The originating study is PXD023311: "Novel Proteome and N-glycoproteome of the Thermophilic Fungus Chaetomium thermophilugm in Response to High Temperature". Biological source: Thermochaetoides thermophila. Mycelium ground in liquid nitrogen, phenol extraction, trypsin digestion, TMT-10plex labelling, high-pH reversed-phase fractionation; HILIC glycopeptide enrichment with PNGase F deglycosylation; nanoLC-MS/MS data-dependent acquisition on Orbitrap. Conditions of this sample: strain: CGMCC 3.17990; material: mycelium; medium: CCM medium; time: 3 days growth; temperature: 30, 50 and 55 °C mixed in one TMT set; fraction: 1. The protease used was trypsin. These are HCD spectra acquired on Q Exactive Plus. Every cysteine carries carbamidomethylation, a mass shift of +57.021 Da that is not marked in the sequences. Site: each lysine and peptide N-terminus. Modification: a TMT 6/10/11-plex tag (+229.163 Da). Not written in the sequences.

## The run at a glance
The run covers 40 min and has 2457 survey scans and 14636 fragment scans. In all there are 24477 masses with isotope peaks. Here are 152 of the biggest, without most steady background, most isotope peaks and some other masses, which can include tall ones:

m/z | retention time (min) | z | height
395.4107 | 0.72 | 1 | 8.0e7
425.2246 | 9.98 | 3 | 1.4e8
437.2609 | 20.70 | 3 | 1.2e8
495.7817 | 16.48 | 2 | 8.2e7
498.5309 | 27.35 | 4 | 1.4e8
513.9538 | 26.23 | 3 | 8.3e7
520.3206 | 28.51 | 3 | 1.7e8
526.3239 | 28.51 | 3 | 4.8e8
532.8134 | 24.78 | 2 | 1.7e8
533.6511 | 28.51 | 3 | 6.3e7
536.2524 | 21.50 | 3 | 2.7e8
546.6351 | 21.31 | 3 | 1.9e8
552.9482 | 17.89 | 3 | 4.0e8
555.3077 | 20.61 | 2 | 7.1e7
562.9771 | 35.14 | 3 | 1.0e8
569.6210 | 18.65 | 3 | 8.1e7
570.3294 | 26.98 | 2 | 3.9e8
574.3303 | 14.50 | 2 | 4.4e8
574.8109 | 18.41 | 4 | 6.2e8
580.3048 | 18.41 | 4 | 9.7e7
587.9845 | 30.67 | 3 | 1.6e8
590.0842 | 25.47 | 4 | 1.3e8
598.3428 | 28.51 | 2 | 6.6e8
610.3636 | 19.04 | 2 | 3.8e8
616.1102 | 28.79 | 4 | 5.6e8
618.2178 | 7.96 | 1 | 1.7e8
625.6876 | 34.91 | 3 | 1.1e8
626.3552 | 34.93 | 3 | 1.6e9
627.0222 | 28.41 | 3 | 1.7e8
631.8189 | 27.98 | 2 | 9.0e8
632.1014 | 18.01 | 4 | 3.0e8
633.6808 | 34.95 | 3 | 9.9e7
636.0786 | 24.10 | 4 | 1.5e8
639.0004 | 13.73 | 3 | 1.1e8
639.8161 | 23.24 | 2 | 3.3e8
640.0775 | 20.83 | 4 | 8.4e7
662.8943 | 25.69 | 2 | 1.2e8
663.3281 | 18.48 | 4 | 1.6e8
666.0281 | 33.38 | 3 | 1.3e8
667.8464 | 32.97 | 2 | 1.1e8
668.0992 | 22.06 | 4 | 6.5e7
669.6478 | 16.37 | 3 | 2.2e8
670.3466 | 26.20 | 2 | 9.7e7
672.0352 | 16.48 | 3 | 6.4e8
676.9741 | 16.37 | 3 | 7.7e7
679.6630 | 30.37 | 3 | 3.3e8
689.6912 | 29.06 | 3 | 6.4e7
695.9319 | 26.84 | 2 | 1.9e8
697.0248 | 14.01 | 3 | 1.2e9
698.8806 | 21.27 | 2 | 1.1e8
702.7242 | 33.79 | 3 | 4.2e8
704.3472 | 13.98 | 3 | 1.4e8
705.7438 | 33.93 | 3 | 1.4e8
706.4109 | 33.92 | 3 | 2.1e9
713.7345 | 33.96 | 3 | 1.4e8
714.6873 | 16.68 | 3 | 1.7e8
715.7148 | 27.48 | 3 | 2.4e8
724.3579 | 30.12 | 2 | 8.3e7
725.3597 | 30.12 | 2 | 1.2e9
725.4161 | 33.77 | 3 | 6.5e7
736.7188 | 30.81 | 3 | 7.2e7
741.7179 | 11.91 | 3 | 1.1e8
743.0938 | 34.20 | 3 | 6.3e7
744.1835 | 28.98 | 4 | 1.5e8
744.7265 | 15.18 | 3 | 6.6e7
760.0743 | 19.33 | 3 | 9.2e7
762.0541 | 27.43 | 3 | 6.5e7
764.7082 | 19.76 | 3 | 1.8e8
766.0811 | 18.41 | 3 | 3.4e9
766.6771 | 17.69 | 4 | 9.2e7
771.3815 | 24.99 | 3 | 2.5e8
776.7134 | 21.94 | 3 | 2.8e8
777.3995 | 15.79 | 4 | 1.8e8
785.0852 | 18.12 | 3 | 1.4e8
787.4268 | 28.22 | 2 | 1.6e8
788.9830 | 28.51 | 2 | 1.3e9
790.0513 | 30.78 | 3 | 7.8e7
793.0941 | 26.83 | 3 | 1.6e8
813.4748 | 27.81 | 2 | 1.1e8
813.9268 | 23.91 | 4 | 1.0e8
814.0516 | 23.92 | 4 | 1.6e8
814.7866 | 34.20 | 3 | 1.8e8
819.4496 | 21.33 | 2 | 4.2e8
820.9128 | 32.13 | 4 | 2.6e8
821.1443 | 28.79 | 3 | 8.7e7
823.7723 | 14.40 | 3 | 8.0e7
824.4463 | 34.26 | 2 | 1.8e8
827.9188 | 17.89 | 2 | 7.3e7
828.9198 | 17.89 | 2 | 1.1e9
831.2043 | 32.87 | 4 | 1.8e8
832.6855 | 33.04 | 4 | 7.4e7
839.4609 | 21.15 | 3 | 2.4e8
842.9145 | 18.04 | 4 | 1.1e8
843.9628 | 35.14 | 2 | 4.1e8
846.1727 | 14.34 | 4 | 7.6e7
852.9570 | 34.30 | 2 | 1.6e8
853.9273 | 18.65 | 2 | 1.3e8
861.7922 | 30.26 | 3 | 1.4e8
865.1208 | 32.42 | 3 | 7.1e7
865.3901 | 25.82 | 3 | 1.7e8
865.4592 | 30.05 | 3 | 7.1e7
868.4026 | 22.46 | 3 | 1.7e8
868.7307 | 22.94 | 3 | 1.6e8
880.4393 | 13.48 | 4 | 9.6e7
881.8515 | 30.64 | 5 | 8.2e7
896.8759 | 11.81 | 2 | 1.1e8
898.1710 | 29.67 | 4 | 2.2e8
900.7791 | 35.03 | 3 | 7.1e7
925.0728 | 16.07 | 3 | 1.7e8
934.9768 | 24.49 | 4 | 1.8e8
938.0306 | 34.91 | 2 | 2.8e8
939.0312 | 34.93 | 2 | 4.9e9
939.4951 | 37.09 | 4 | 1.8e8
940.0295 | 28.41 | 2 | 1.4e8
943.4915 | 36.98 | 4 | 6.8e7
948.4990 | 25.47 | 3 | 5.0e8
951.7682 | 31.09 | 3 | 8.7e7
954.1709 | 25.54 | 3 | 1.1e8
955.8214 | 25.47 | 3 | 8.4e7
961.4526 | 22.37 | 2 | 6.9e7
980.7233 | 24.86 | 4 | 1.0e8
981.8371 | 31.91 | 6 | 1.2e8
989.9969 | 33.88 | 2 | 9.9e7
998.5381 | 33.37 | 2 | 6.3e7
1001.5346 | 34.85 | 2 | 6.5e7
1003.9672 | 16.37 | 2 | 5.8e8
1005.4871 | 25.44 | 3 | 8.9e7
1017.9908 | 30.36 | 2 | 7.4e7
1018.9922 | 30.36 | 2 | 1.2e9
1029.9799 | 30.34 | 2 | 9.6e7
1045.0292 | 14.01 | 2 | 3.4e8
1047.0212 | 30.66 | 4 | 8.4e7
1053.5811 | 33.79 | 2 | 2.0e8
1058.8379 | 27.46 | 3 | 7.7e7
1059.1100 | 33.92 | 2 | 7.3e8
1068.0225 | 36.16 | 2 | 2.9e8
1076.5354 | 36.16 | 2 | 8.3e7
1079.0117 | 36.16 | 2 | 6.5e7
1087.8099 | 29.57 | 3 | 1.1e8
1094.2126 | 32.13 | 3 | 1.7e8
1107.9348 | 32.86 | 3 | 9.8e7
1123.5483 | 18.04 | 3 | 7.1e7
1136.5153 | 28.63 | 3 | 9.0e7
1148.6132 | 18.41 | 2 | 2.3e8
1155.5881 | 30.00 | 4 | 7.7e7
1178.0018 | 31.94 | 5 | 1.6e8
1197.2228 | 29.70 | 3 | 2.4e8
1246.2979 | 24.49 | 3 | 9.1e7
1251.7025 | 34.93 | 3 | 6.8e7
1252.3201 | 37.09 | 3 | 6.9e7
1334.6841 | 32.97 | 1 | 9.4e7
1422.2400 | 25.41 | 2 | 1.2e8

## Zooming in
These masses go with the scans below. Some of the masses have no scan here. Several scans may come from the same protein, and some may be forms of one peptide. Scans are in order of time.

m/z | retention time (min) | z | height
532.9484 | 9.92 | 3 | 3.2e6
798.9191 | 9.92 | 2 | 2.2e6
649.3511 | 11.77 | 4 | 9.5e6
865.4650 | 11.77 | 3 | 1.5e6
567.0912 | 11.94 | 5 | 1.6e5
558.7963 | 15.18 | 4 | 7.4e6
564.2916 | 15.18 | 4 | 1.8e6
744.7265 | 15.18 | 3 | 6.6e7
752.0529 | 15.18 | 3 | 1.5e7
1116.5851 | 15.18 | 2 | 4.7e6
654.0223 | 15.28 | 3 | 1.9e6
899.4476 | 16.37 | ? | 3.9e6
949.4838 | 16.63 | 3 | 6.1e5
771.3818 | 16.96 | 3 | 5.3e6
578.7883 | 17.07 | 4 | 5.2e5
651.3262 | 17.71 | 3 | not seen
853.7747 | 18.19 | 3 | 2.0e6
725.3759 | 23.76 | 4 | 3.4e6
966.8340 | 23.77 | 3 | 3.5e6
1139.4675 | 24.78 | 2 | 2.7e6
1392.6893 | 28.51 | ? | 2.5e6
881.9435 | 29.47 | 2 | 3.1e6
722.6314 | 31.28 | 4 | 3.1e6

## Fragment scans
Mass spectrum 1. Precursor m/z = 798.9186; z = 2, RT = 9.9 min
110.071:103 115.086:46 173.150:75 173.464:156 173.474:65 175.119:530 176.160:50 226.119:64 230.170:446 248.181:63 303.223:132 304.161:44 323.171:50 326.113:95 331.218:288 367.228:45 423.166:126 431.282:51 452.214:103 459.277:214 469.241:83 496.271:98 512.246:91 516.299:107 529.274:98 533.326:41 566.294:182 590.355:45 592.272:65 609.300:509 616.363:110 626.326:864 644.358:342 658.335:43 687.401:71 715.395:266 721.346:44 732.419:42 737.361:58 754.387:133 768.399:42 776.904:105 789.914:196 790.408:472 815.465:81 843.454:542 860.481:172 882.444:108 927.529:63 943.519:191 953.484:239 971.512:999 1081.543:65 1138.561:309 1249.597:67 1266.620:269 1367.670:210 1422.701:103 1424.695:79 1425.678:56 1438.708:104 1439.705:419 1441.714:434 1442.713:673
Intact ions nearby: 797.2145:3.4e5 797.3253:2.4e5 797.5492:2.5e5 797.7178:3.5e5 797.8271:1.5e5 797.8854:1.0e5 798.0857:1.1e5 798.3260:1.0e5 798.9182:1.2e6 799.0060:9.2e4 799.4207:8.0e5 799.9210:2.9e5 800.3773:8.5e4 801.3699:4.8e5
Proposed peptide: TQGQAQQPPQER (prob. 99%)
Source protein: General transcription and DNA repair factor IIH (CTHT_0002690, G0RZE6, Chaetomium thermophilum)
Peaks accounted for: 175.119 is y1, 304.161 is y2, 529.274 is y4, 626.326 is y5, 754.387 is y6, 882.444 is y7, 953.484 is y8, 1081.543 is y9, 1138.561 is y10, 1266.620 is y11, 331.218 is b1, 459.277 is b2, 516.299 is b3, 644.358 is b4, 715.395 is b5, 843.454 is b6, 971.512 is b7, 512.246 is y4-NH3, 609.300 is y5-NH3, 737.361 is y6-NH3, 1249.597 is y11-NH3, 303.223 is a1, 431.282 is a2, 616.363 is a4, 687.401 is a5, 943.519 is a7, 789.914 is precursor-H2O^2, 790.408 is precursor-NH3^2, 226.119 is internal QP, 323.171 is internal QPP, 452.214 is internal PPQE, 230.170 is intact tag

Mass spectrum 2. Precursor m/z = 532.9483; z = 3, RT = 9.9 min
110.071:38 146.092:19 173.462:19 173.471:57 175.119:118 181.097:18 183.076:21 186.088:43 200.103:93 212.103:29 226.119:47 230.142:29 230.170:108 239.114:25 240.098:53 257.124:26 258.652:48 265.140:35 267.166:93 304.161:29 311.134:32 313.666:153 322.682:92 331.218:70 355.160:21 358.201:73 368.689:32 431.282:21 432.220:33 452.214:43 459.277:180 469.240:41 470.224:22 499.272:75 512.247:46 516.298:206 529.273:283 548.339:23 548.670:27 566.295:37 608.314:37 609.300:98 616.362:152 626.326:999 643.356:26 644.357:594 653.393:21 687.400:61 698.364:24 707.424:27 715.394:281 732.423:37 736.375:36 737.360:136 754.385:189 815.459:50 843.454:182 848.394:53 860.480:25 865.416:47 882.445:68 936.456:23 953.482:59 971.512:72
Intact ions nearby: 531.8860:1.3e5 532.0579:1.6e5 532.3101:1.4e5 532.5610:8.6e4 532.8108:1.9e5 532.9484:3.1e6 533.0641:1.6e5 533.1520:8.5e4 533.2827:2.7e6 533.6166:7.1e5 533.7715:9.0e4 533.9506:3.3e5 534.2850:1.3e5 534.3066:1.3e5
Same neutral mass as scan 1, in a different charge state and at about the same time. Recurring here: that scan's b7, y1, y2, y4, y5, y6, y7 and y8.
Proposed peptide: TQGQAQQPPQER (prob. 99%)
Source protein: General transcription and DNA repair factor IIH (CTHT_0002690, G0RZE6, Chaetomium thermophilum)
Peaks accounted for: 175.119 is y1, 304.161 is y2, 432.220 is y3, 529.273 is y4, 265.140 is y4^2, 626.326 is y5, 313.666 is y5^2, 754.385 is y6, 882.445 is y7, 953.482 is y8, 331.218 is b1, 459.277 is b2, 516.298 is b3, 644.357 is b4, 715.394 is b5, 843.454 is b6, 971.512 is b7, 512.247 is y4-NH3, 608.314 is y5-H2O, 609.300 is y5-NH3, 736.375 is y6-H2O, 737.360 is y6-NH3, 368.689 is y6-H2O^2, 865.416 is y7-NH3, 936.456 is y8-NH3, 499.272 is b3-NH3, 698.364 is b5-NH3, 431.282 is a2, 616.362 is a4, 687.400 is a5, 815.459 is a6, 186.088 is internal QG, 200.103 is internal QA, 226.119 is internal QP, 257.124 is internal QQ, 355.160 is internal PQE, 452.214 is internal PPQE, 230.170 is intact tag

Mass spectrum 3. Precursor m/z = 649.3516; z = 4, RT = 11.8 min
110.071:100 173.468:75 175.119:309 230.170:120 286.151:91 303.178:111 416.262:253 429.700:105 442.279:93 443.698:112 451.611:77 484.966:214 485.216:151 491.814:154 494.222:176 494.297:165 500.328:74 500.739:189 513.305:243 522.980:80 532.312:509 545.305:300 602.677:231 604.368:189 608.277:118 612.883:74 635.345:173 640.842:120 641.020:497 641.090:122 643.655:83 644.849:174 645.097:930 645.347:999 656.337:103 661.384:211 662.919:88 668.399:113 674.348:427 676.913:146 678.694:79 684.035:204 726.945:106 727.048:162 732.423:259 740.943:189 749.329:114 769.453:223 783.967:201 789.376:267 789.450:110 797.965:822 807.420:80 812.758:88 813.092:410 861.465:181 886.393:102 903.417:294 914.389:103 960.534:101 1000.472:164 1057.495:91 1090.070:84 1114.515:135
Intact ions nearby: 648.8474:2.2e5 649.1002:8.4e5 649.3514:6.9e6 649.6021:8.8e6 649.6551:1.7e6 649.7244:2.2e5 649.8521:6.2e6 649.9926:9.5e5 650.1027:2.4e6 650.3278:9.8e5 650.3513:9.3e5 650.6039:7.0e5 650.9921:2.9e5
Proposed peptide: KQQRPQQQGGPNDEELQR (prob. 99%)
Source protein: C3H1-type domain-containing protein (CTHT_0062660, G0SE68, Chaetomium thermophilum)
Peaks accounted for: 175.119 is y1, 303.178 is y2, 416.262 is y3, 545.305 is y4, 674.348 is y5, 789.376 is y6, 903.417 is y7, 1000.472 is y8, 500.739 is y8^2, 1057.495 is y9, 1114.515 is y10, 500.328 is b4^2, 612.883 is b6^2, 676.913 is b7^2, 451.611 is b7^3, 740.943 is b8^2, 494.297 is b8^3, 769.453 is b9^2, 513.305 is b9^3, 797.965 is b10^2, 532.312 is b10^3, 602.677 is b12^3, 641.020 is b13^3, 684.035 is b14^3, 1090.070 is b15^2, 727.048 is b15^3, 286.151 is y2-NH3, 656.337 is y5-H2O, 886.393 is y7-NH3, 443.698 is y7-NH3^2, 491.814 is b4-NH3^2, 604.368 is b6-NH3^2, 668.399 is b7-NH3^2, 732.423 is b8-NH3^2, 789.450 is b10-NH3^2, 644.849 is precursor-H2O^4, 645.097 is precursor-NH3^4, 230.170 is intact tag, 645.347 is precursor-NH3^4 iso1

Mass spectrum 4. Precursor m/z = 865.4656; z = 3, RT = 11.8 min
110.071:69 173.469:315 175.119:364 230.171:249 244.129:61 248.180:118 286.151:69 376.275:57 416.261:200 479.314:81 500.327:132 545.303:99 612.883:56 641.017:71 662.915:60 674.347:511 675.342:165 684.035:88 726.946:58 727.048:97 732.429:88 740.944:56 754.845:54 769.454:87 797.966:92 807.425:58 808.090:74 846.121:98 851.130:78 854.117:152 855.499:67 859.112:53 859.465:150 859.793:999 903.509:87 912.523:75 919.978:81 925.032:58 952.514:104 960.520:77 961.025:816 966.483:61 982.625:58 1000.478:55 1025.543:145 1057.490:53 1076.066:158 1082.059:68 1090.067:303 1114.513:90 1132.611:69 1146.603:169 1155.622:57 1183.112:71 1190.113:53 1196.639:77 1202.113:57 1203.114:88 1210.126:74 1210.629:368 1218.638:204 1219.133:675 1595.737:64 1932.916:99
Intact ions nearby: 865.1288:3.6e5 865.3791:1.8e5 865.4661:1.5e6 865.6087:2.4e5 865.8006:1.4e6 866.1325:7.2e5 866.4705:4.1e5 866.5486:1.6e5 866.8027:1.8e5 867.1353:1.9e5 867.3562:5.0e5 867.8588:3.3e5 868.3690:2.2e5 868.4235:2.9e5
Same neutral mass as scan 3, at another charge and at about the same time. Shared peaks include that scan's b15^2, y1, y3, y4, y5, y8, y9 and y10.
Proposed peptide: KQQRPQQQGGPNDEELQR (prob. 99%)
Source protein: C3H1-type domain-containing protein (CTHT_0062660, G0SE68, Chaetomium thermophilum)
Peaks accounted for: 175.119 is y1, 416.261 is y3, 545.303 is y4, 674.347 is y5, 1000.478 is y8, 1057.490 is y9, 1114.513 is y10, 1595.737 is y14, 500.327 is b4^2, 612.883 is b6^2, 740.944 is b8^2, 769.454 is b9^2, 797.966 is b10^2, 903.509 is b12^2, 961.025 is b13^2, 1025.543 is b14^2, 1090.067 is b15^2, 1146.603 is b16^2, 1210.629 is b17^2, 286.151 is y2-NH3, 982.625 is b4-NH3, 732.429 is b8-NH3^2, 952.514 is b13-NH3^2, 1202.113 is b17-NH3^2, 859.465 is precursor-H2O^3, 859.793 is precursor-NH3^3, 230.171 is intact tag

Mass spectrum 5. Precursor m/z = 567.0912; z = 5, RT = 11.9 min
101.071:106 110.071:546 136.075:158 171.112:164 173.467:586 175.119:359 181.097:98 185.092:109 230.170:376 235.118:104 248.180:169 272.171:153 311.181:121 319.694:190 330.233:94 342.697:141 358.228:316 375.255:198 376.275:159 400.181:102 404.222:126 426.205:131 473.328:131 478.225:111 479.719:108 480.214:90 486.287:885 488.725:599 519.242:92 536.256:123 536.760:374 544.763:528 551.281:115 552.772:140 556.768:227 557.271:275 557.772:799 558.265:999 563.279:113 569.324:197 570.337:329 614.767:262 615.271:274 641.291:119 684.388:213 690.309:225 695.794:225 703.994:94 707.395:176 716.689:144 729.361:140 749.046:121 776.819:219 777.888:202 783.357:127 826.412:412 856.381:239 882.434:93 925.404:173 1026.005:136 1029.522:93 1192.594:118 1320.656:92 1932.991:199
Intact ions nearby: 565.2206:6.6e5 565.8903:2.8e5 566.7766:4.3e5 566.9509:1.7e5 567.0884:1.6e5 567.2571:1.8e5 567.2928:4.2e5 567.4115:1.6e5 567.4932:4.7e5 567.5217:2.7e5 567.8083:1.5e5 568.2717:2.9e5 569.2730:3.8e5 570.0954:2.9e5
Proposed peptide: QQPTPPSSQPPHQYGQHHGQIPR (prob. 99%)
Source protein: non-specific serine/threonine protein kinase (CTHT_0044110, G0S907, Chaetomium thermophilum)
Peaks accounted for: 175.119 is y1, 272.171 is y2, 570.337 is y5, 707.395 is y6, 1029.522 is y9, 1192.594 is y10, 1320.656 is y11, 729.361 is y12^2, 777.888 is y13^2, 826.412 is y14^2, 551.281 is y14^3, 1026.005 is y18^2, 716.689 is y19^3, 358.228 is b1, 486.287 is b2, 684.388 is b4, 330.233 is a1, 400.181 is internal PSSQ, 101.071 is immonium Q, 110.071 is immonium H, 136.075 is immonium Y, 230.170 is intact tag

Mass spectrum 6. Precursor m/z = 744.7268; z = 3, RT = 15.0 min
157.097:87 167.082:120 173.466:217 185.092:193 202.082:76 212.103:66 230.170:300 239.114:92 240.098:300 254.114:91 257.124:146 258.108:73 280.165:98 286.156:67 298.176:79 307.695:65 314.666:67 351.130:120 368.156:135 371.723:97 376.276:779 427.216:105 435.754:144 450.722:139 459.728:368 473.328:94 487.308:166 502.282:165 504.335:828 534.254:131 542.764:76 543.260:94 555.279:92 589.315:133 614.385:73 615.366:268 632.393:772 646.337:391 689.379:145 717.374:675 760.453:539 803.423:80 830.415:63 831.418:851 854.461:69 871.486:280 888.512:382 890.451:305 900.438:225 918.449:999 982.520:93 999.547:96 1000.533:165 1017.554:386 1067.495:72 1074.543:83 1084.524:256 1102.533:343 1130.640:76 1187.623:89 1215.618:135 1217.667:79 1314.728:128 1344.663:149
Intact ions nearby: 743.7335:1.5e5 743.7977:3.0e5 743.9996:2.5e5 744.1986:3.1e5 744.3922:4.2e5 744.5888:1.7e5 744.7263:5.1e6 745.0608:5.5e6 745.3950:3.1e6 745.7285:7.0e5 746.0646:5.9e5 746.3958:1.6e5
Proposed peptide: GTNSGANSPSIEQQQQK (prob. 99%)
Source protein: Uncharacterized protein (CTHT_0057500, G0SCJ9, Chaetomium thermophilum)
Peaks accounted for: 376.276 is y1, 504.335 is y2, 632.393 is y3, 760.453 is y4, 888.512 is y5, 1017.554 is y6, 1130.640 is y7, 1217.667 is y8, 1314.728 is y9, 502.282 is b3, 589.315 is b4, 646.337 is b5, 717.374 is b6, 831.418 is b7, 918.449 is b8, 1102.533 is b10, 1215.618 is b11, 1344.663 is b12, 487.308 is y2-NH3, 614.385 is y3-H2O, 615.366 is y3-NH3, 871.486 is y5-NH3, 999.547 is y6-H2O, 1000.533 is y6-NH3, 900.438 is b8-H2O, 1084.524 is b10-H2O, 689.379 is a6, 803.423 is a7, 890.451 is a8, 1074.543 is a10, 1187.623 is a11, 157.097 is internal SP-CO, 167.082 is internal SP-H2O, 185.092 is internal SP, 202.082 is internal NS, 240.098 is internal EQ-H2O, 257.124 is internal QQ, 258.108 is internal EQ, 280.165 is internal PSI-H2O, 298.176 is internal PSI, 555.279 is internal PSIEQ, 230.170 is intact tag

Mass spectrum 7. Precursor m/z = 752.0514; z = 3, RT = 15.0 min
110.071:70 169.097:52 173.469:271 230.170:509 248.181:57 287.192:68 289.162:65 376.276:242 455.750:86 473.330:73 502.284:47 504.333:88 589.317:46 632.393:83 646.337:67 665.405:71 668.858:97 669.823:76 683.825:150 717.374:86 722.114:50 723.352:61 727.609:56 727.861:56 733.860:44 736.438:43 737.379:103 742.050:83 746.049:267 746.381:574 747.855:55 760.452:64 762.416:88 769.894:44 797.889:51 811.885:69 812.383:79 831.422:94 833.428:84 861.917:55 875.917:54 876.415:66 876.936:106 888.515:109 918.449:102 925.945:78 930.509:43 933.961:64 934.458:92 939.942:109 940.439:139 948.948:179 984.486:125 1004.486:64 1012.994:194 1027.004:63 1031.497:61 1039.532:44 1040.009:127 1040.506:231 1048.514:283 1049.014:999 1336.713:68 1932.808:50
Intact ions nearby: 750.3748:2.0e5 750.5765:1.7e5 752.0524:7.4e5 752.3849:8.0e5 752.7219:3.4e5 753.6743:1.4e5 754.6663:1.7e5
Against scan 6, the neutral mass is about 21.97 Da heavier. The peaks in common include that scan's b6, b7, b8, y1, y2, y3, y4 and y5. Moved by the same mass: scan 6's y6 to 1039.532, y9 to 1336.713.
Proposed peptide: GTNSGANSPSIEQQQQK + a sodium ion in place of a proton (+21.982 Da) (site open) (prob. 90%)
Source protein: Uncharacterized protein (CTHT_0057500, G0SCJ9, Chaetomium thermophilum)
Peaks accounted for: 376.276 is y1, 504.333 is y2, 632.393 is y3, 760.452 is y4, 888.515 is y5, 1039.532 is y6, 1336.713 is y9, 668.858 is y9^2, 833.428 is y13^2, 876.936 is y14^2, 933.961 is y15^2, 984.486 is y16^2, 287.192 is b1, 502.284 is b3, 589.317 is b4, 646.337 is b5, 717.374 is b6, 831.422 is b7, 918.449 is b8, 746.049 is precursor-H2O^3, 746.381 is precursor-NH3^3, 230.170 is intact tag, 934.458 is y15^2 iso1

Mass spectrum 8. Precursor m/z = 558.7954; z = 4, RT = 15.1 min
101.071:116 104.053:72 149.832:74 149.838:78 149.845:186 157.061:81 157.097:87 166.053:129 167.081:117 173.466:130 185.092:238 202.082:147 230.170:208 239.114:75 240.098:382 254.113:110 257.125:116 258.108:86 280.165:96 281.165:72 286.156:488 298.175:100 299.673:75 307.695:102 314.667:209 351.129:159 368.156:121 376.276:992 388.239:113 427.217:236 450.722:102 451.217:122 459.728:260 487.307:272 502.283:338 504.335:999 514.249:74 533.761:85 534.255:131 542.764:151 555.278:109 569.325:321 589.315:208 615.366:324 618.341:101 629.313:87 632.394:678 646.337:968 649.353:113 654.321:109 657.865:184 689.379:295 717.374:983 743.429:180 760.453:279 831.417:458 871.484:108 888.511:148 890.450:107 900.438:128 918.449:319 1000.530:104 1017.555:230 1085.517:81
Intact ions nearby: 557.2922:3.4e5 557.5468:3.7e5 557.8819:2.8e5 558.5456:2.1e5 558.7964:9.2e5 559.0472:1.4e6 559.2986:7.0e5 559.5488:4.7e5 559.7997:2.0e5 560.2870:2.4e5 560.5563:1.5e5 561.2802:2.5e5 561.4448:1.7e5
Same neutral mass as scan 6, in a different charge state and at about the same time. Shared peaks include scan 6's b7, b8, y1, y2, y3, y4, y5 and y6.
Proposed peptide: GTNSGANSPSIEQQQQK (prob. 99%)
Source protein: Uncharacterized protein (CTHT_0057500, G0SCJ9, Chaetomium thermophilum)
Peaks accounted for: 376.276 is y1, 504.335 is y2, 632.394 is y3, 760.453 is y4, 888.511 is y5, 1017.555 is y6, 657.865 is y9^2, 388.239 is b2, 502.283 is b3, 589.315 is b4, 646.337 is b5, 717.374 is b6, 831.417 is b7, 918.449 is b8, 487.307 is y2-NH3, 615.366 is y3-NH3, 743.429 is y4-NH3, 871.484 is y5-NH3, 1000.530 is y6-NH3, 649.353 is y9-NH3^2, 629.313 is b5-NH3, 900.438 is b8-H2O, 1085.517 is b10-NH3, 618.341 is a5, 689.379 is a6, 890.450 is a8, 157.097 is internal SP-CO, 167.081 is internal SP-H2O, 185.092 is internal SP, 202.082 is internal NS, 240.098 is internal EQ-H2O, 257.125 is internal QQ, 258.108 is internal EQ, 280.165 is internal PSI-H2O, 298.175 is internal PSI, 427.217 is internal PSIE, 555.278 is internal PSIEQ, 101.071 is immonium Q, 230.170 is intact tag

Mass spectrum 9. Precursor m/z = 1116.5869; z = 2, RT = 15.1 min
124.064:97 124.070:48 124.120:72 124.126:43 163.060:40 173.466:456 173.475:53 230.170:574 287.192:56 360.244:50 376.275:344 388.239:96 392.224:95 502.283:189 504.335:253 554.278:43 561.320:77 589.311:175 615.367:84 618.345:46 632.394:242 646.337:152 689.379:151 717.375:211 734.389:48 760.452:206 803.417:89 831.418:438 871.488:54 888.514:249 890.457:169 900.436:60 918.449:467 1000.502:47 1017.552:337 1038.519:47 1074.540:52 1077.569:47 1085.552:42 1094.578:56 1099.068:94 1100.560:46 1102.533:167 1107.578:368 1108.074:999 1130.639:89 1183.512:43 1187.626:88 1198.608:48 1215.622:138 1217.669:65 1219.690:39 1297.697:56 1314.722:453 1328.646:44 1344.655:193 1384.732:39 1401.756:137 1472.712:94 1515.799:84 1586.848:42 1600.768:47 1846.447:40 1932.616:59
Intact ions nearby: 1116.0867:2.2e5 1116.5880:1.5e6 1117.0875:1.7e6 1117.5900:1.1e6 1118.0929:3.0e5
Same neutral mass as scan 6, in a different charge state and at about the same time. Shared peaks include that scan's y2, y3, y4, y5, y6, y7, y8 and y9.
Proposed peptide: GTNSGANSPSIEQQQQK (prob. 99%)
Source protein: Uncharacterized protein (CTHT_0057500, G0SCJ9, Chaetomium thermophilum)
Peaks accounted for: 376.275 is y1, 504.335 is y2, 632.394 is y3, 760.452 is y4, 888.514 is y5, 1017.552 is y6, 1130.639 is y7, 1217.669 is y8, 1314.722 is y9, 1401.756 is y10, 1515.799 is y11, 1586.848 is y12, 287.192 is b1, 388.239 is b2, 502.283 is b3, 589.311 is b4, 646.337 is b5, 717.375 is b6, 831.418 is b7, 918.449 is b8, 1102.533 is b10, 1215.622 is b11, 1344.655 is b12, 1472.712 is b13, 1600.768 is b14, 615.367 is y3-NH3, 871.488 is y5-NH3, 1297.697 is y9-NH3, 1384.732 is y10-NH3, 900.436 is b8-H2O, 360.244 is a2, 561.320 is a4, 618.345 is a5, 689.379 is a6, 803.417 is a7, 890.457 is a8, 1074.540 is a10, 1187.626 is a11, 1107.578 is precursor-H2O^2, 1108.074 is precursor-NH3^2, 230.170 is intact tag

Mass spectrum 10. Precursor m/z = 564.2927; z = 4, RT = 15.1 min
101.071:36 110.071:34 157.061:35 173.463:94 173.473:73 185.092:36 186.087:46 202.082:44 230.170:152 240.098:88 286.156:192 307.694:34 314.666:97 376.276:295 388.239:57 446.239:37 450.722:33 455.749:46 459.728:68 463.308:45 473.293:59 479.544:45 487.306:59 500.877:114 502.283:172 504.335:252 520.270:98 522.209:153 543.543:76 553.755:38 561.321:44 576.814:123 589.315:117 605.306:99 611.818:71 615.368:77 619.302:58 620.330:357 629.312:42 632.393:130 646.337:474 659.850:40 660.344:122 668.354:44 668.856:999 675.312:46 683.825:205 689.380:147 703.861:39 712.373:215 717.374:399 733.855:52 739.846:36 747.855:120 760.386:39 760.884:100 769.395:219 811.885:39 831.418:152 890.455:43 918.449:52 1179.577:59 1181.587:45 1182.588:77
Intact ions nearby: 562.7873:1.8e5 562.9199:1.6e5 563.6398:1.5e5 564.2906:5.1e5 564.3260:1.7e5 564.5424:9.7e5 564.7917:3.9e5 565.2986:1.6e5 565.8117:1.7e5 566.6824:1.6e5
The same neutral mass as scan 7, in a different charge state and at about the same time. Shared peaks include scan 7's b5, b6, b7, b8, y1, y2, y3 and y9^2.
Proposed peptide: GTNSGANSPSIEQQQQK + a sodium ion in place of a proton (+21.982 Da) (site open) (prob. 90%)
Source protein: Uncharacterized protein (CTHT_0057500, G0SCJ9, Chaetomium thermophilum)
Peaks accounted for: 376.276 is y1, 504.335 is y2, 632.393 is y3, 520.270 is y6^2, 576.814 is y7^2, 620.330 is y8^2, 668.856 is y9^2, 712.373 is y10^2, 769.395 is y11^2, 388.239 is b2, 502.283 is b3, 589.315 is b4, 646.337 is b5, 717.374 is b6, 831.418 is b7, 918.449 is b8, 487.306 is y2-NH3, 615.368 is y3-NH3, 611.818 is y8-NH3^2, 659.850 is y9-H2O^2, 660.344 is y9-NH3^2, 703.861 is y10-NH3^2, 760.386 is y11-H2O^2, 760.884 is y11-NH3^2, 629.312 is b5-NH3, 561.321 is a4, 689.380 is a6, 890.455 is a8, 185.092 is internal SP, 186.087 is internal AN, 202.082 is internal NS, 101.071 is immonium Q, 230.170 is intact tag

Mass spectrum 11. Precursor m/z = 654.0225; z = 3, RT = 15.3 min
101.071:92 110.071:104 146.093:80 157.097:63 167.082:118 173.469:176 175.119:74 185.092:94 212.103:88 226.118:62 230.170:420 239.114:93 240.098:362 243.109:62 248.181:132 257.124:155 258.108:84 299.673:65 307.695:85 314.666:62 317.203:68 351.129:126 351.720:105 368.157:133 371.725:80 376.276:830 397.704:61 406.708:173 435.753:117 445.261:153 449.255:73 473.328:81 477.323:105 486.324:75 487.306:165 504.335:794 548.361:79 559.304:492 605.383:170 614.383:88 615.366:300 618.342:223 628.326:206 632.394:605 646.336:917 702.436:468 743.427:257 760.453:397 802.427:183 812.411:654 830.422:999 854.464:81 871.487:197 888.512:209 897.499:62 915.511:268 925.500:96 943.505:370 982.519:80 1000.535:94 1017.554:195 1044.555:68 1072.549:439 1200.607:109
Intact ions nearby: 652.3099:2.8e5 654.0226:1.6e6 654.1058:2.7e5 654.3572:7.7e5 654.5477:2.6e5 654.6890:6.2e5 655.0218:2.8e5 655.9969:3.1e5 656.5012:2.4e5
Against scan 8, this peptide measures about 272.11 Da lighter. The peaks in common include that scan's y1, y2, y3, y4, y5 and y6. Moved by the same mass: scan 8's b4 to 317.203 (b1 here), b6 to 445.261 (b3 here), b7 to 559.304 (b4 here), b8 to 646.336 (b5 here).
Proposed peptide: SGANSPSIEQQQQK (prob. 99%)
Source protein: Uncharacterized protein (CTHT_0057500, G0SCJ9, Chaetomium thermophilum)
Peaks accounted for: 376.276 is y1, 504.335 is y2, 632.394 is y3, 760.453 is y4, 888.512 is y5, 1017.554 is y6, 317.203 is b1, 445.261 is b3, 559.304 is b4, 646.336 is b5, 830.422 is b7, 943.505 is b8, 1072.549 is b9, 1200.607 is b10, 486.324 is y2-H2O, 487.306 is y2-NH3, 614.383 is y3-H2O, 615.366 is y3-NH3, 743.427 is y4-NH3, 871.487 is y5-NH3, 1000.535 is y6-NH3, 628.326 is b5-H2O, 812.411 is b7-H2O, 925.500 is b8-H2O, 618.342 is a5, 802.427 is a7, 915.511 is a8, 1044.555 is a9, 157.097 is internal SP-CO, 167.082 is internal SP-H2O, 185.092 is internal SP, 240.098 is internal EQ-H2O, 243.109 is internal GAN, 257.124 is internal QQ, 258.108 is internal EQ, 101.071 is immonium Q, 230.170 is intact tag

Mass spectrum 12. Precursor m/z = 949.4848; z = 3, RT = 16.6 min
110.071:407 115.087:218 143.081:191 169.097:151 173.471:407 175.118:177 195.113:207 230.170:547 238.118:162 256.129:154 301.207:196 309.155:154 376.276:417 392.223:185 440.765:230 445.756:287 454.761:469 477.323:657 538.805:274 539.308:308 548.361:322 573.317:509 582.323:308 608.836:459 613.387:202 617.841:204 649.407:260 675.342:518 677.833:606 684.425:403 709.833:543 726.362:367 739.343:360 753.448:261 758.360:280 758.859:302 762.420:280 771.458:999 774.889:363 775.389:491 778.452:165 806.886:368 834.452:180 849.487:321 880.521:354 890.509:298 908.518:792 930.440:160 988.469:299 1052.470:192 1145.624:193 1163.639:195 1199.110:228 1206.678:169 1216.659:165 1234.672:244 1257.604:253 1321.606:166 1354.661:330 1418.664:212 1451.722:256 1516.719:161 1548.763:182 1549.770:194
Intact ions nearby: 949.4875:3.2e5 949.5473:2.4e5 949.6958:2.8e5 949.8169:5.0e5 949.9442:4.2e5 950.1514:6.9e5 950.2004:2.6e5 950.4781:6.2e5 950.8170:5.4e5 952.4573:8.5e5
Proposed peptide: ALAQASHPASAPPPPTAPTN(deam)GTTSAM(ox)R (prob. 98%)
Source protein: Putative wiskott-aldrich syndrome protein (CTHT_0012580, G0S173, Chaetomium thermophilum)
Peaks accounted for: 175.118 is y1, 739.343 is y7, 1052.470 is y10, 1321.606 is y13, 1418.664 is y14, 709.833 is y14^2, 758.360 is y15^2, 806.886 is y16^2, 301.207 is b1, 613.387 is b4, 684.425 is b5, 771.458 is b6, 908.518 is b7, 454.761 is b7^2, 538.805 is b9^2, 1163.639 is b10, 582.323 is b10^2, 1234.672 is b11, 617.841 is b11^2, 675.342 is y7-CH4SO, 988.469 is y10-CH4SO, 1257.604 is y13-CH4SO, 1354.661 is y14-CH4SO, 677.833 is y14-CH4SO^2, 1451.722 is y15-CH4SO, 726.362 is y15-CH4SO^2, 1548.763 is y16-CH4SO, 774.889 is y16-CH4SO^2, 753.448 is b6-H2O, 890.509 is b7-H2O, 445.756 is b7-H2O^2, 1145.624 is b10-H2O, 573.317 is b10-H2O^2, 1216.659 is b11-H2O, 608.836 is b11-H2O^2, 880.521 is a7, 1206.678 is a11, 169.097 is internal PA, 195.113 is internal PP, 238.118 is internal PAS-H2O, 256.129 is internal PAS, 110.071 is immonium H, 230.170 is intact tag, 539.308 is b9^2 iso1, 758.859 is y15^2 iso1, 775.389 is y16-CH4SO^2 iso1, 1549.770 is y16-CH4SO iso1

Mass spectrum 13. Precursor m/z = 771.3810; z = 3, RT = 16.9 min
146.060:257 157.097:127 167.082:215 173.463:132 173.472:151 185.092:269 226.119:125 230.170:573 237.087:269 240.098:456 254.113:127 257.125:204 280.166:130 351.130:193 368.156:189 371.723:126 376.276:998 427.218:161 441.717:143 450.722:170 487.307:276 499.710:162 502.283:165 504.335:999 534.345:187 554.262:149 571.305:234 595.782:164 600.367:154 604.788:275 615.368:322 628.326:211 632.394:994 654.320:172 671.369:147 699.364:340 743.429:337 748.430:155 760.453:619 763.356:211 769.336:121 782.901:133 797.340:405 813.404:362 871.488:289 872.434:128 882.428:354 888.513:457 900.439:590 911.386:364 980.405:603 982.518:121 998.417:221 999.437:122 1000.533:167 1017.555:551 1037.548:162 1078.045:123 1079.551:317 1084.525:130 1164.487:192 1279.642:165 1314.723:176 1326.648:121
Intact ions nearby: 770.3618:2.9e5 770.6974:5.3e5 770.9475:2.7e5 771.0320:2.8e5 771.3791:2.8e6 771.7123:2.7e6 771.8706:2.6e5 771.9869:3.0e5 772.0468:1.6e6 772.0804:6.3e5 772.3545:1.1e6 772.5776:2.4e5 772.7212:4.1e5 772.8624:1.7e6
Relative to scan 9, the neutral mass is about 79.96 Da heavier. Shared peaks include scan 9's b3, y1, y2, y3, y4, y5, y6 and y9. Moved by the same mass: scan 9's b6 to 797.340, b7 to 911.386, b8 to 998.417.
Proposed peptide: GTNS(ph)GANSPSIEQQQQK (prob. 98%)
Source protein: Uncharacterized protein (CTHT_0057500, G0SCJ9, Chaetomium thermophilum)
Peaks accounted for: 376.276 is y1, 504.335 is y2, 632.394 is y3, 760.453 is y4, 888.513 is y5, 1017.555 is y6, 1314.723 is y9, 502.283 is b3, 797.340 is b6, 911.386 is b7, 998.417 is b8, 487.307 is y2-NH3, 615.368 is y3-NH3, 743.429 is y4-NH3, 871.488 is y5-NH3, 1000.533 is y6-NH3, 571.305 is b4-H3PO4, 628.326 is b5-H3PO4, 699.364 is b6-H3PO4, 813.404 is b7-H3PO4, 900.439 is b8-H3PO4, 980.405 is b8-H2O, 1084.525 is b10-H3PO4, 1164.487 is b10-H2O, 1326.648 is b12-H3PO4, 157.097 is internal SP-CO, 167.082 is internal SP-H2O, 185.092 is internal SP, 257.125 is internal QQ, 427.218 is internal PSIE, 230.170 is intact tag

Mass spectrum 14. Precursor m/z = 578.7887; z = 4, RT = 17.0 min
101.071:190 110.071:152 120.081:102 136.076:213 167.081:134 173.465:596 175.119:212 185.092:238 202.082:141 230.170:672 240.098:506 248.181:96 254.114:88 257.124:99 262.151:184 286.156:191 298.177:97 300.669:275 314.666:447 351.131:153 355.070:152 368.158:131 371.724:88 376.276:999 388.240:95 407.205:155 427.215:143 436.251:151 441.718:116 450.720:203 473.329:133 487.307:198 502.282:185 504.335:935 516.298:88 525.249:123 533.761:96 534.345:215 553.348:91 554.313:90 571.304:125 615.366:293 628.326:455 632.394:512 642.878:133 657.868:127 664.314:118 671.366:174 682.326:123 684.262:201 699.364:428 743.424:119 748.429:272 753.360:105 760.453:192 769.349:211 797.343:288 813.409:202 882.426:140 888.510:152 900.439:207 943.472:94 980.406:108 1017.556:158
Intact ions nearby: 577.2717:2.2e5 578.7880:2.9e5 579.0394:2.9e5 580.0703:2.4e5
Same neutral mass as scan 13, at another charge and at about the same time. Recurring here: that scan's b3, b6, y1, y2, y3, y4, y5 and y6.
Proposed peptide: GTNS(ph)GANSPSIEQQQQK (prob. 99%)
Source protein: Uncharacterized protein (CTHT_0057500, G0SCJ9, Chaetomium thermophilum)
Peaks accounted for: 376.276 is y1, 504.335 is y2, 632.394 is y3, 760.453 is y4, 888.510 is y5, 1017.556 is y6, 657.868 is y9^2, 388.240 is b2, 502.282 is b3, 797.343 is b6, 487.307 is y2-NH3, 615.366 is y3-NH3, 743.424 is y4-NH3, 571.304 is b4-H3PO4, 628.326 is b5-H3PO4, 699.364 is b6-H3PO4, 813.409 is b7-H3PO4, 900.439 is b8-H3PO4, 980.406 is b8-H2O, 769.349 is a6, 167.081 is internal SP-H2O, 185.092 is internal SP, 202.082 is internal NS, 257.124 is internal QQ, 298.177 is internal PSI, 101.071 is immonium Q, 230.170 is intact tag

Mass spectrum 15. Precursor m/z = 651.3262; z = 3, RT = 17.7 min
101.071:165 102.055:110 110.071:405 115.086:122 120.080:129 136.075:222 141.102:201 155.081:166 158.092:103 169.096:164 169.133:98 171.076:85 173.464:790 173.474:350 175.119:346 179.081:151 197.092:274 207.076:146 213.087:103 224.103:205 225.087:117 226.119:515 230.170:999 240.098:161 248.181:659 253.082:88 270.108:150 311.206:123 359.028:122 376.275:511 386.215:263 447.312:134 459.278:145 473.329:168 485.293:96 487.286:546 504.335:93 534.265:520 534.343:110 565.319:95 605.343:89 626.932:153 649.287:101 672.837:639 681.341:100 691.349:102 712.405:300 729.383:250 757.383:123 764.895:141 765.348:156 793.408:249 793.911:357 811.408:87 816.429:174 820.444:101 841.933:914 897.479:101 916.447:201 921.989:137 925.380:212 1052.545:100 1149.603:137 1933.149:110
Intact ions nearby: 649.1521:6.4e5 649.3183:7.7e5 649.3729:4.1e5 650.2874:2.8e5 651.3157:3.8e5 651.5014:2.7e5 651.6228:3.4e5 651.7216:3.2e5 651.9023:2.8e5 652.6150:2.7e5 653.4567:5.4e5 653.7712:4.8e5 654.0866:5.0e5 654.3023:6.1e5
Proposed peptide: not identified

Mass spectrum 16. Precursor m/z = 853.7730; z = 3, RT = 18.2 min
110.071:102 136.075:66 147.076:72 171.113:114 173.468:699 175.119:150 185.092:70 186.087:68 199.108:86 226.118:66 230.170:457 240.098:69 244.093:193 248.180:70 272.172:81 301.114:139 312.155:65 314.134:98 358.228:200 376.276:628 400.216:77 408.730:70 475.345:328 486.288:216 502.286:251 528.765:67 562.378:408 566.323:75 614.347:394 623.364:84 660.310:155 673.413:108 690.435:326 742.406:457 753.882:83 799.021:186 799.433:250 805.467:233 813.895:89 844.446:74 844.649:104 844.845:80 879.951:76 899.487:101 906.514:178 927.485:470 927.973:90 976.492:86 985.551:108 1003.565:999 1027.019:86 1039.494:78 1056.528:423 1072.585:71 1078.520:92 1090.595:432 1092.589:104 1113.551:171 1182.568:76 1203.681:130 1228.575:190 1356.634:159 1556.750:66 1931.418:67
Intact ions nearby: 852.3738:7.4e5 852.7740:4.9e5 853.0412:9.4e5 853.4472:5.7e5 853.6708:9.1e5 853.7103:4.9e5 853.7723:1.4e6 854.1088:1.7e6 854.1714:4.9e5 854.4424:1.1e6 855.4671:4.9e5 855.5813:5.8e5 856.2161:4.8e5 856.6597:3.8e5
Proposed peptide: QQQQGQEGN(deam)QLSPTDQSVK (prob. 98%)
Source protein: Uncharacterized protein (CTHT_0057500, G0SCJ9, Chaetomium thermophilum)
Peaks accounted for: 376.276 is y1, 475.345 is y2, 562.378 is y3, 690.435 is y4, 805.467 is y5, 906.514 is y6, 1003.565 is y7, 502.286 is y7^2, 1090.595 is y8, 1203.681 is y9, 358.228 is b1, 486.288 is b2, 614.347 is b3, 742.406 is b4, 799.433 is b5, 927.485 is b6, 1056.528 is b7, 1113.551 is b8, 1228.575 is b9, 1356.634 is b10, 1556.750 is b12, 673.413 is y4-NH3, 985.551 is y7-H2O, 1072.585 is y8-H2O, 1039.494 is b7-NH3, 899.487 is a6, 171.113 is internal PT-CO, 185.092 is internal SP, 186.087 is internal QG, 199.108 is internal PT, 244.093 is internal N(deam)Q, 301.114 is internal GN(deam)Q, 314.134 is internal PTD, 230.170 is intact tag

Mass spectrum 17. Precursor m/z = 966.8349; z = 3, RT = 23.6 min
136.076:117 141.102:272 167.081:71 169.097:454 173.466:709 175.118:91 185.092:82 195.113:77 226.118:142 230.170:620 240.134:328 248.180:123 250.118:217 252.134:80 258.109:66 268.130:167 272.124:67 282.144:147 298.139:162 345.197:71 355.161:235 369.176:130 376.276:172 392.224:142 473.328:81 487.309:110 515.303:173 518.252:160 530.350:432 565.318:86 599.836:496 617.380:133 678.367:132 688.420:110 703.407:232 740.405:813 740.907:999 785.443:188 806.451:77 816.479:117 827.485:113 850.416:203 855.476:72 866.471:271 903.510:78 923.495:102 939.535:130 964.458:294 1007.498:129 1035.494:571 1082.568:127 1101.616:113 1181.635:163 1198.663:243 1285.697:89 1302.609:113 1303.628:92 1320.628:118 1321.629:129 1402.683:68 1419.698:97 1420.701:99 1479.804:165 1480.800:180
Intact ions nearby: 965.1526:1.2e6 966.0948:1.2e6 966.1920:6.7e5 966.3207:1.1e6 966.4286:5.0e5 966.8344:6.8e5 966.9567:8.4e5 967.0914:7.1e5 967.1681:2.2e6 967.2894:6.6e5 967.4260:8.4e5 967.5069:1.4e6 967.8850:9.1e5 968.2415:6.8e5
Proposed peptide: DGIYGDNAPSTVPPSPPTSGAASPGK (prob. 99%)
Source protein: Ysc84 actin-binding domain-containing protein (CTHT_0020290, G0S3A4, Chaetomium thermophilum)
Peaks accounted for: 376.276 is y1, 530.350 is y3, 617.380 is y4, 688.420 is y5, 816.479 is y7, 903.510 is y8, 1101.616 is y10, 1198.663 is y11, 599.836 is y11^2, 1285.697 is y12, 1479.804 is y14, 740.405 is y14^2, 1082.568 is y21^2, 345.197 is b1, 515.303 is b3, 678.367 is b4, 850.416 is b6, 964.458 is b7, 1035.494 is b8, 1320.628 is b11, 1419.698 is b12, 1181.635 is y11-NH3, 923.495 is y18-H2O^2, 1302.609 is b11-H2O, 487.309 is a3, 1007.498 is a8, 141.102 is internal AP-CO, 167.081 is internal PS-H2O, 169.097 is internal AP, 185.092 is internal PS, 195.113 is internal PP, 282.144 is internal PPS, 136.076 is immonium Y, 230.170 is intact tag, 740.907 is y14^2 iso1, 1321.629 is b11 iso1, 1420.701 is b12 iso1, 1480.800 is y14 iso1

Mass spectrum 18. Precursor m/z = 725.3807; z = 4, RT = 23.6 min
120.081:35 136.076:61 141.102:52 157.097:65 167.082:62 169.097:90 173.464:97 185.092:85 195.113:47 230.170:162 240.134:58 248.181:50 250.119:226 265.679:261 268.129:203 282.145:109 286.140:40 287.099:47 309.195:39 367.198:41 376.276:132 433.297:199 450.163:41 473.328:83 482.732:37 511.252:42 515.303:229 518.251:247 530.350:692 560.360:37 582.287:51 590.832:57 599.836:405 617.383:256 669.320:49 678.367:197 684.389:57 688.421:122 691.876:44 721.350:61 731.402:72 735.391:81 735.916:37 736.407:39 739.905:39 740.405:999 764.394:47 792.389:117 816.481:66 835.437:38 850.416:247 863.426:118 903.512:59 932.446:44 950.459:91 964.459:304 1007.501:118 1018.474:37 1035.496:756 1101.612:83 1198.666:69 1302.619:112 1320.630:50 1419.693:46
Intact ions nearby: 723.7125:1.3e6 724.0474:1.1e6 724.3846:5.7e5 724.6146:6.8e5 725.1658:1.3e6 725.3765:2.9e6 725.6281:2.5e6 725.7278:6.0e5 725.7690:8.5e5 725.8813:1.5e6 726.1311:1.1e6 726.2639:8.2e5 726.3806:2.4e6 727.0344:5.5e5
The same neutral mass as scan 17, at another charge and at about the same time. Shared peaks include scan 17's y4, y5, y7, y8, y10, y11, y11^2 and y14^2.
Proposed peptide: DGIYGDNAPSTVPPSPPTSGAASPGK (prob. 99%)
Source protein: Ysc84 actin-binding domain-containing protein (CTHT_0020290, G0S3A4, Chaetomium thermophilum)
Peaks accounted for: 376.276 is y1, 433.297 is y2, 530.350 is y3, 265.679 is y3^2, 617.383 is y4, 309.195 is y4^2, 688.421 is y5, 816.481 is y7, 903.512 is y8, 1101.612 is y10, 1198.666 is y11, 599.836 is y11^2, 691.876 is y13^2, 740.405 is y14^2, 515.303 is b3, 678.367 is b4, 735.391 is b5, 850.416 is b6, 964.459 is b7, 1035.496 is b8, 1320.630 is b11, 1419.693 is b12, 590.832 is y11-H2O^2, 731.402 is y14-H2O^2, 1018.474 is b8-NH3, 1302.619 is b11-H2O, 1007.501 is a8, 141.102 is internal AP-CO, 157.097 is internal PS-CO, 167.082 is internal PS-H2O, 169.097 is internal AP, 185.092 is internal PS, 195.113 is internal PP, 268.129 is internal PST-H2O, 282.145 is internal PPS, 286.140 is internal PST, 287.099 is internal GDN, 450.163 is internal YGDN, 511.252 is internal PPTSGA, 136.076 is immonium Y, 230.170 is intact tag

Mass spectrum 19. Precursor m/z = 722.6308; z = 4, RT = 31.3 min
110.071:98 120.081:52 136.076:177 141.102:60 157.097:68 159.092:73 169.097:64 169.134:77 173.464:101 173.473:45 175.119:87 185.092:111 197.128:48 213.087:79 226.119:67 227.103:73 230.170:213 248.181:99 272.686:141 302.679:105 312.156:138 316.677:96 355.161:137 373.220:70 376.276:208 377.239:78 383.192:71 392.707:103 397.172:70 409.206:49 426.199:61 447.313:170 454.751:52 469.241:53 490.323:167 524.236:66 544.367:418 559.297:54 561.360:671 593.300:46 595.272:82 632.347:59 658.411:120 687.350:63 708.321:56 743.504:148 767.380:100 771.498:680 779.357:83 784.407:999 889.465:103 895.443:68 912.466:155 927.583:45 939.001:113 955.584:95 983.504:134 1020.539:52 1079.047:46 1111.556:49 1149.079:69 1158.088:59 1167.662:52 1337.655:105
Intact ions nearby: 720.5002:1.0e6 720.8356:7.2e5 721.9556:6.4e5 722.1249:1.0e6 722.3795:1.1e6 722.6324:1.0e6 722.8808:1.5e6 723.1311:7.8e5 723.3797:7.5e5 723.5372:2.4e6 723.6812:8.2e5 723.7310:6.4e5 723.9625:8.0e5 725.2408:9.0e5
Proposed peptide: FLAPLPSPDPVDAPEQAQPQQQQR selected as M+1 (prob. 99%)
Source protein: Uncharacterized protein (CTHT_0073620, G0SHW6, Chaetomium thermophilum)
Peaks accounted for: 175.119 is y1, 559.297 is y4, 687.350 is y5, 784.407 is y6, 392.707 is y6^2, 912.466 is y7, 983.504 is y8, 1111.556 is y9, 1337.655 is y11, 377.239 is b1, 490.323 is b2, 561.360 is b3, 658.411 is b4, 771.498 is b5, 955.584 is b7, 1167.662 is b9, 767.380 is y6-NH3, 895.443 is y7-NH3, 743.504 is a5, 927.583 is a7, 141.102 is internal AP-CO, 157.097 is internal PS-CO, 169.097 is internal AP, 169.134 is internal PV-CO, 185.092 is internal PS, 197.128 is internal PV, 213.087 is internal PD, 226.119 is internal QP, 227.103 is internal PE, 312.156 is internal DPV, 355.161 is internal PEQ, 383.192 is internal PVDA, 397.172 is internal PSPD, 409.206 is internal PDPV, 426.199 is internal APEQ, 524.236 is internal PDPVD, 595.272 is internal PDPVDA, 120.081 is immonium F, 230.170 is intact tag

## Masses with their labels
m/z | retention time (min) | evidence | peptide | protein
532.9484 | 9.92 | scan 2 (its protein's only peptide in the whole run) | TQGQAQQPPQER | General transcription and DNA repair factor IIH (G0RZE6) (rests on one peptide)
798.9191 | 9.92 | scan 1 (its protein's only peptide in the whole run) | TQGQAQQPPQER | General transcription and DNA repair factor IIH (G0RZE6) (rests on one peptide)
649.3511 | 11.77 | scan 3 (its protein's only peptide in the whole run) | KQQRPQQQGGPNDEELQR | C3H1-type domain-containing protein (G0SE68) (rests on one peptide)
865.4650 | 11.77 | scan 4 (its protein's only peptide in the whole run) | KQQRPQQQGGPNDEELQR | C3H1-type domain-containing protein (G0SE68) (rests on one peptide)
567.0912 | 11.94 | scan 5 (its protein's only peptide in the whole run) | QQPTPPSSQPPHQYGQHHGQIPR | non-specific serine/threonine protein kinase (G0S907) (rests on one peptide)
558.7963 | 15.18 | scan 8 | GTNSGANSPSIEQQQQK | Uncharacterized protein (G0SCJ9)
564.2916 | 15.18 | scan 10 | GTNSGANSPSIEQQQQK with a sodium ion in place of a proton (+21.982 Da); the site is not settled | Uncharacterized protein (G0SCJ9)
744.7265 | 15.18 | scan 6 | GTNSGANSPSIEQQQQK | Uncharacterized protein (G0SCJ9)
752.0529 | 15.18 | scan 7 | GTNSGANSPSIEQQQQK, carrying a sodium ion in place of a proton (+21.982 Da) at an undetermined site | Uncharacterized protein (G0SCJ9)
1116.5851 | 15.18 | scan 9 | GTNSGANSPSIEQQQQK | Uncharacterized protein (G0SCJ9)
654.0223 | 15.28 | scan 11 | SGANSPSIEQQQQK | Uncharacterized protein (G0SCJ9)
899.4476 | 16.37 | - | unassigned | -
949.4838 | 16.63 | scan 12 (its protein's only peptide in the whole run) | ALAQASHPASAPPPPTAPTN(deam)GTTSAM(ox)R | Putative wiskott-aldrich syndrome protein (G0S173) (rests on one peptide)
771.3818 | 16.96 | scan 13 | GTNS(ph)GANSPSIEQQQQK | Uncharacterized protein (G0SCJ9)
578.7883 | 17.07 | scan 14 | GTNS(ph)GANSPSIEQQQQK | Uncharacterized protein (G0SCJ9)
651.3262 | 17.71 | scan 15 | unassigned | -
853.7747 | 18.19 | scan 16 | QQQQGQEGN(deam)QLSPTDQSVK | Uncharacterized protein (G0SCJ9)
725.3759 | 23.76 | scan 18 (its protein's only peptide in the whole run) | DGIYGDNAPSTVPPSPPTSGAASPGK | Ysc84 actin-binding domain-containing protein (G0S3A4) (rests on one peptide)
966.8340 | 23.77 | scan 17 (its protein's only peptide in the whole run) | DGIYGDNAPSTVPPSPPTSGAASPGK | Ysc84 actin-binding domain-containing protein (G0S3A4) (rests on one peptide)
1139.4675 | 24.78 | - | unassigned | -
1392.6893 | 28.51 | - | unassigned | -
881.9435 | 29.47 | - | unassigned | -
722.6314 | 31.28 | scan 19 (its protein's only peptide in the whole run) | FLAPLPSPDPVDAPEQAQPQQQQR selected as M+1 | Uncharacterized protein (G0SHW6) (rests on one peptide)

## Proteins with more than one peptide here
- Scans 6, 7, 8, 9, 10, 11, 13, 14 and 16: 3 peptides of Uncharacterized protein (CTHT_0057500, G0SCJ9, Chaetomium thermophilum). These scans cover residues 23-58 of its 349 residues.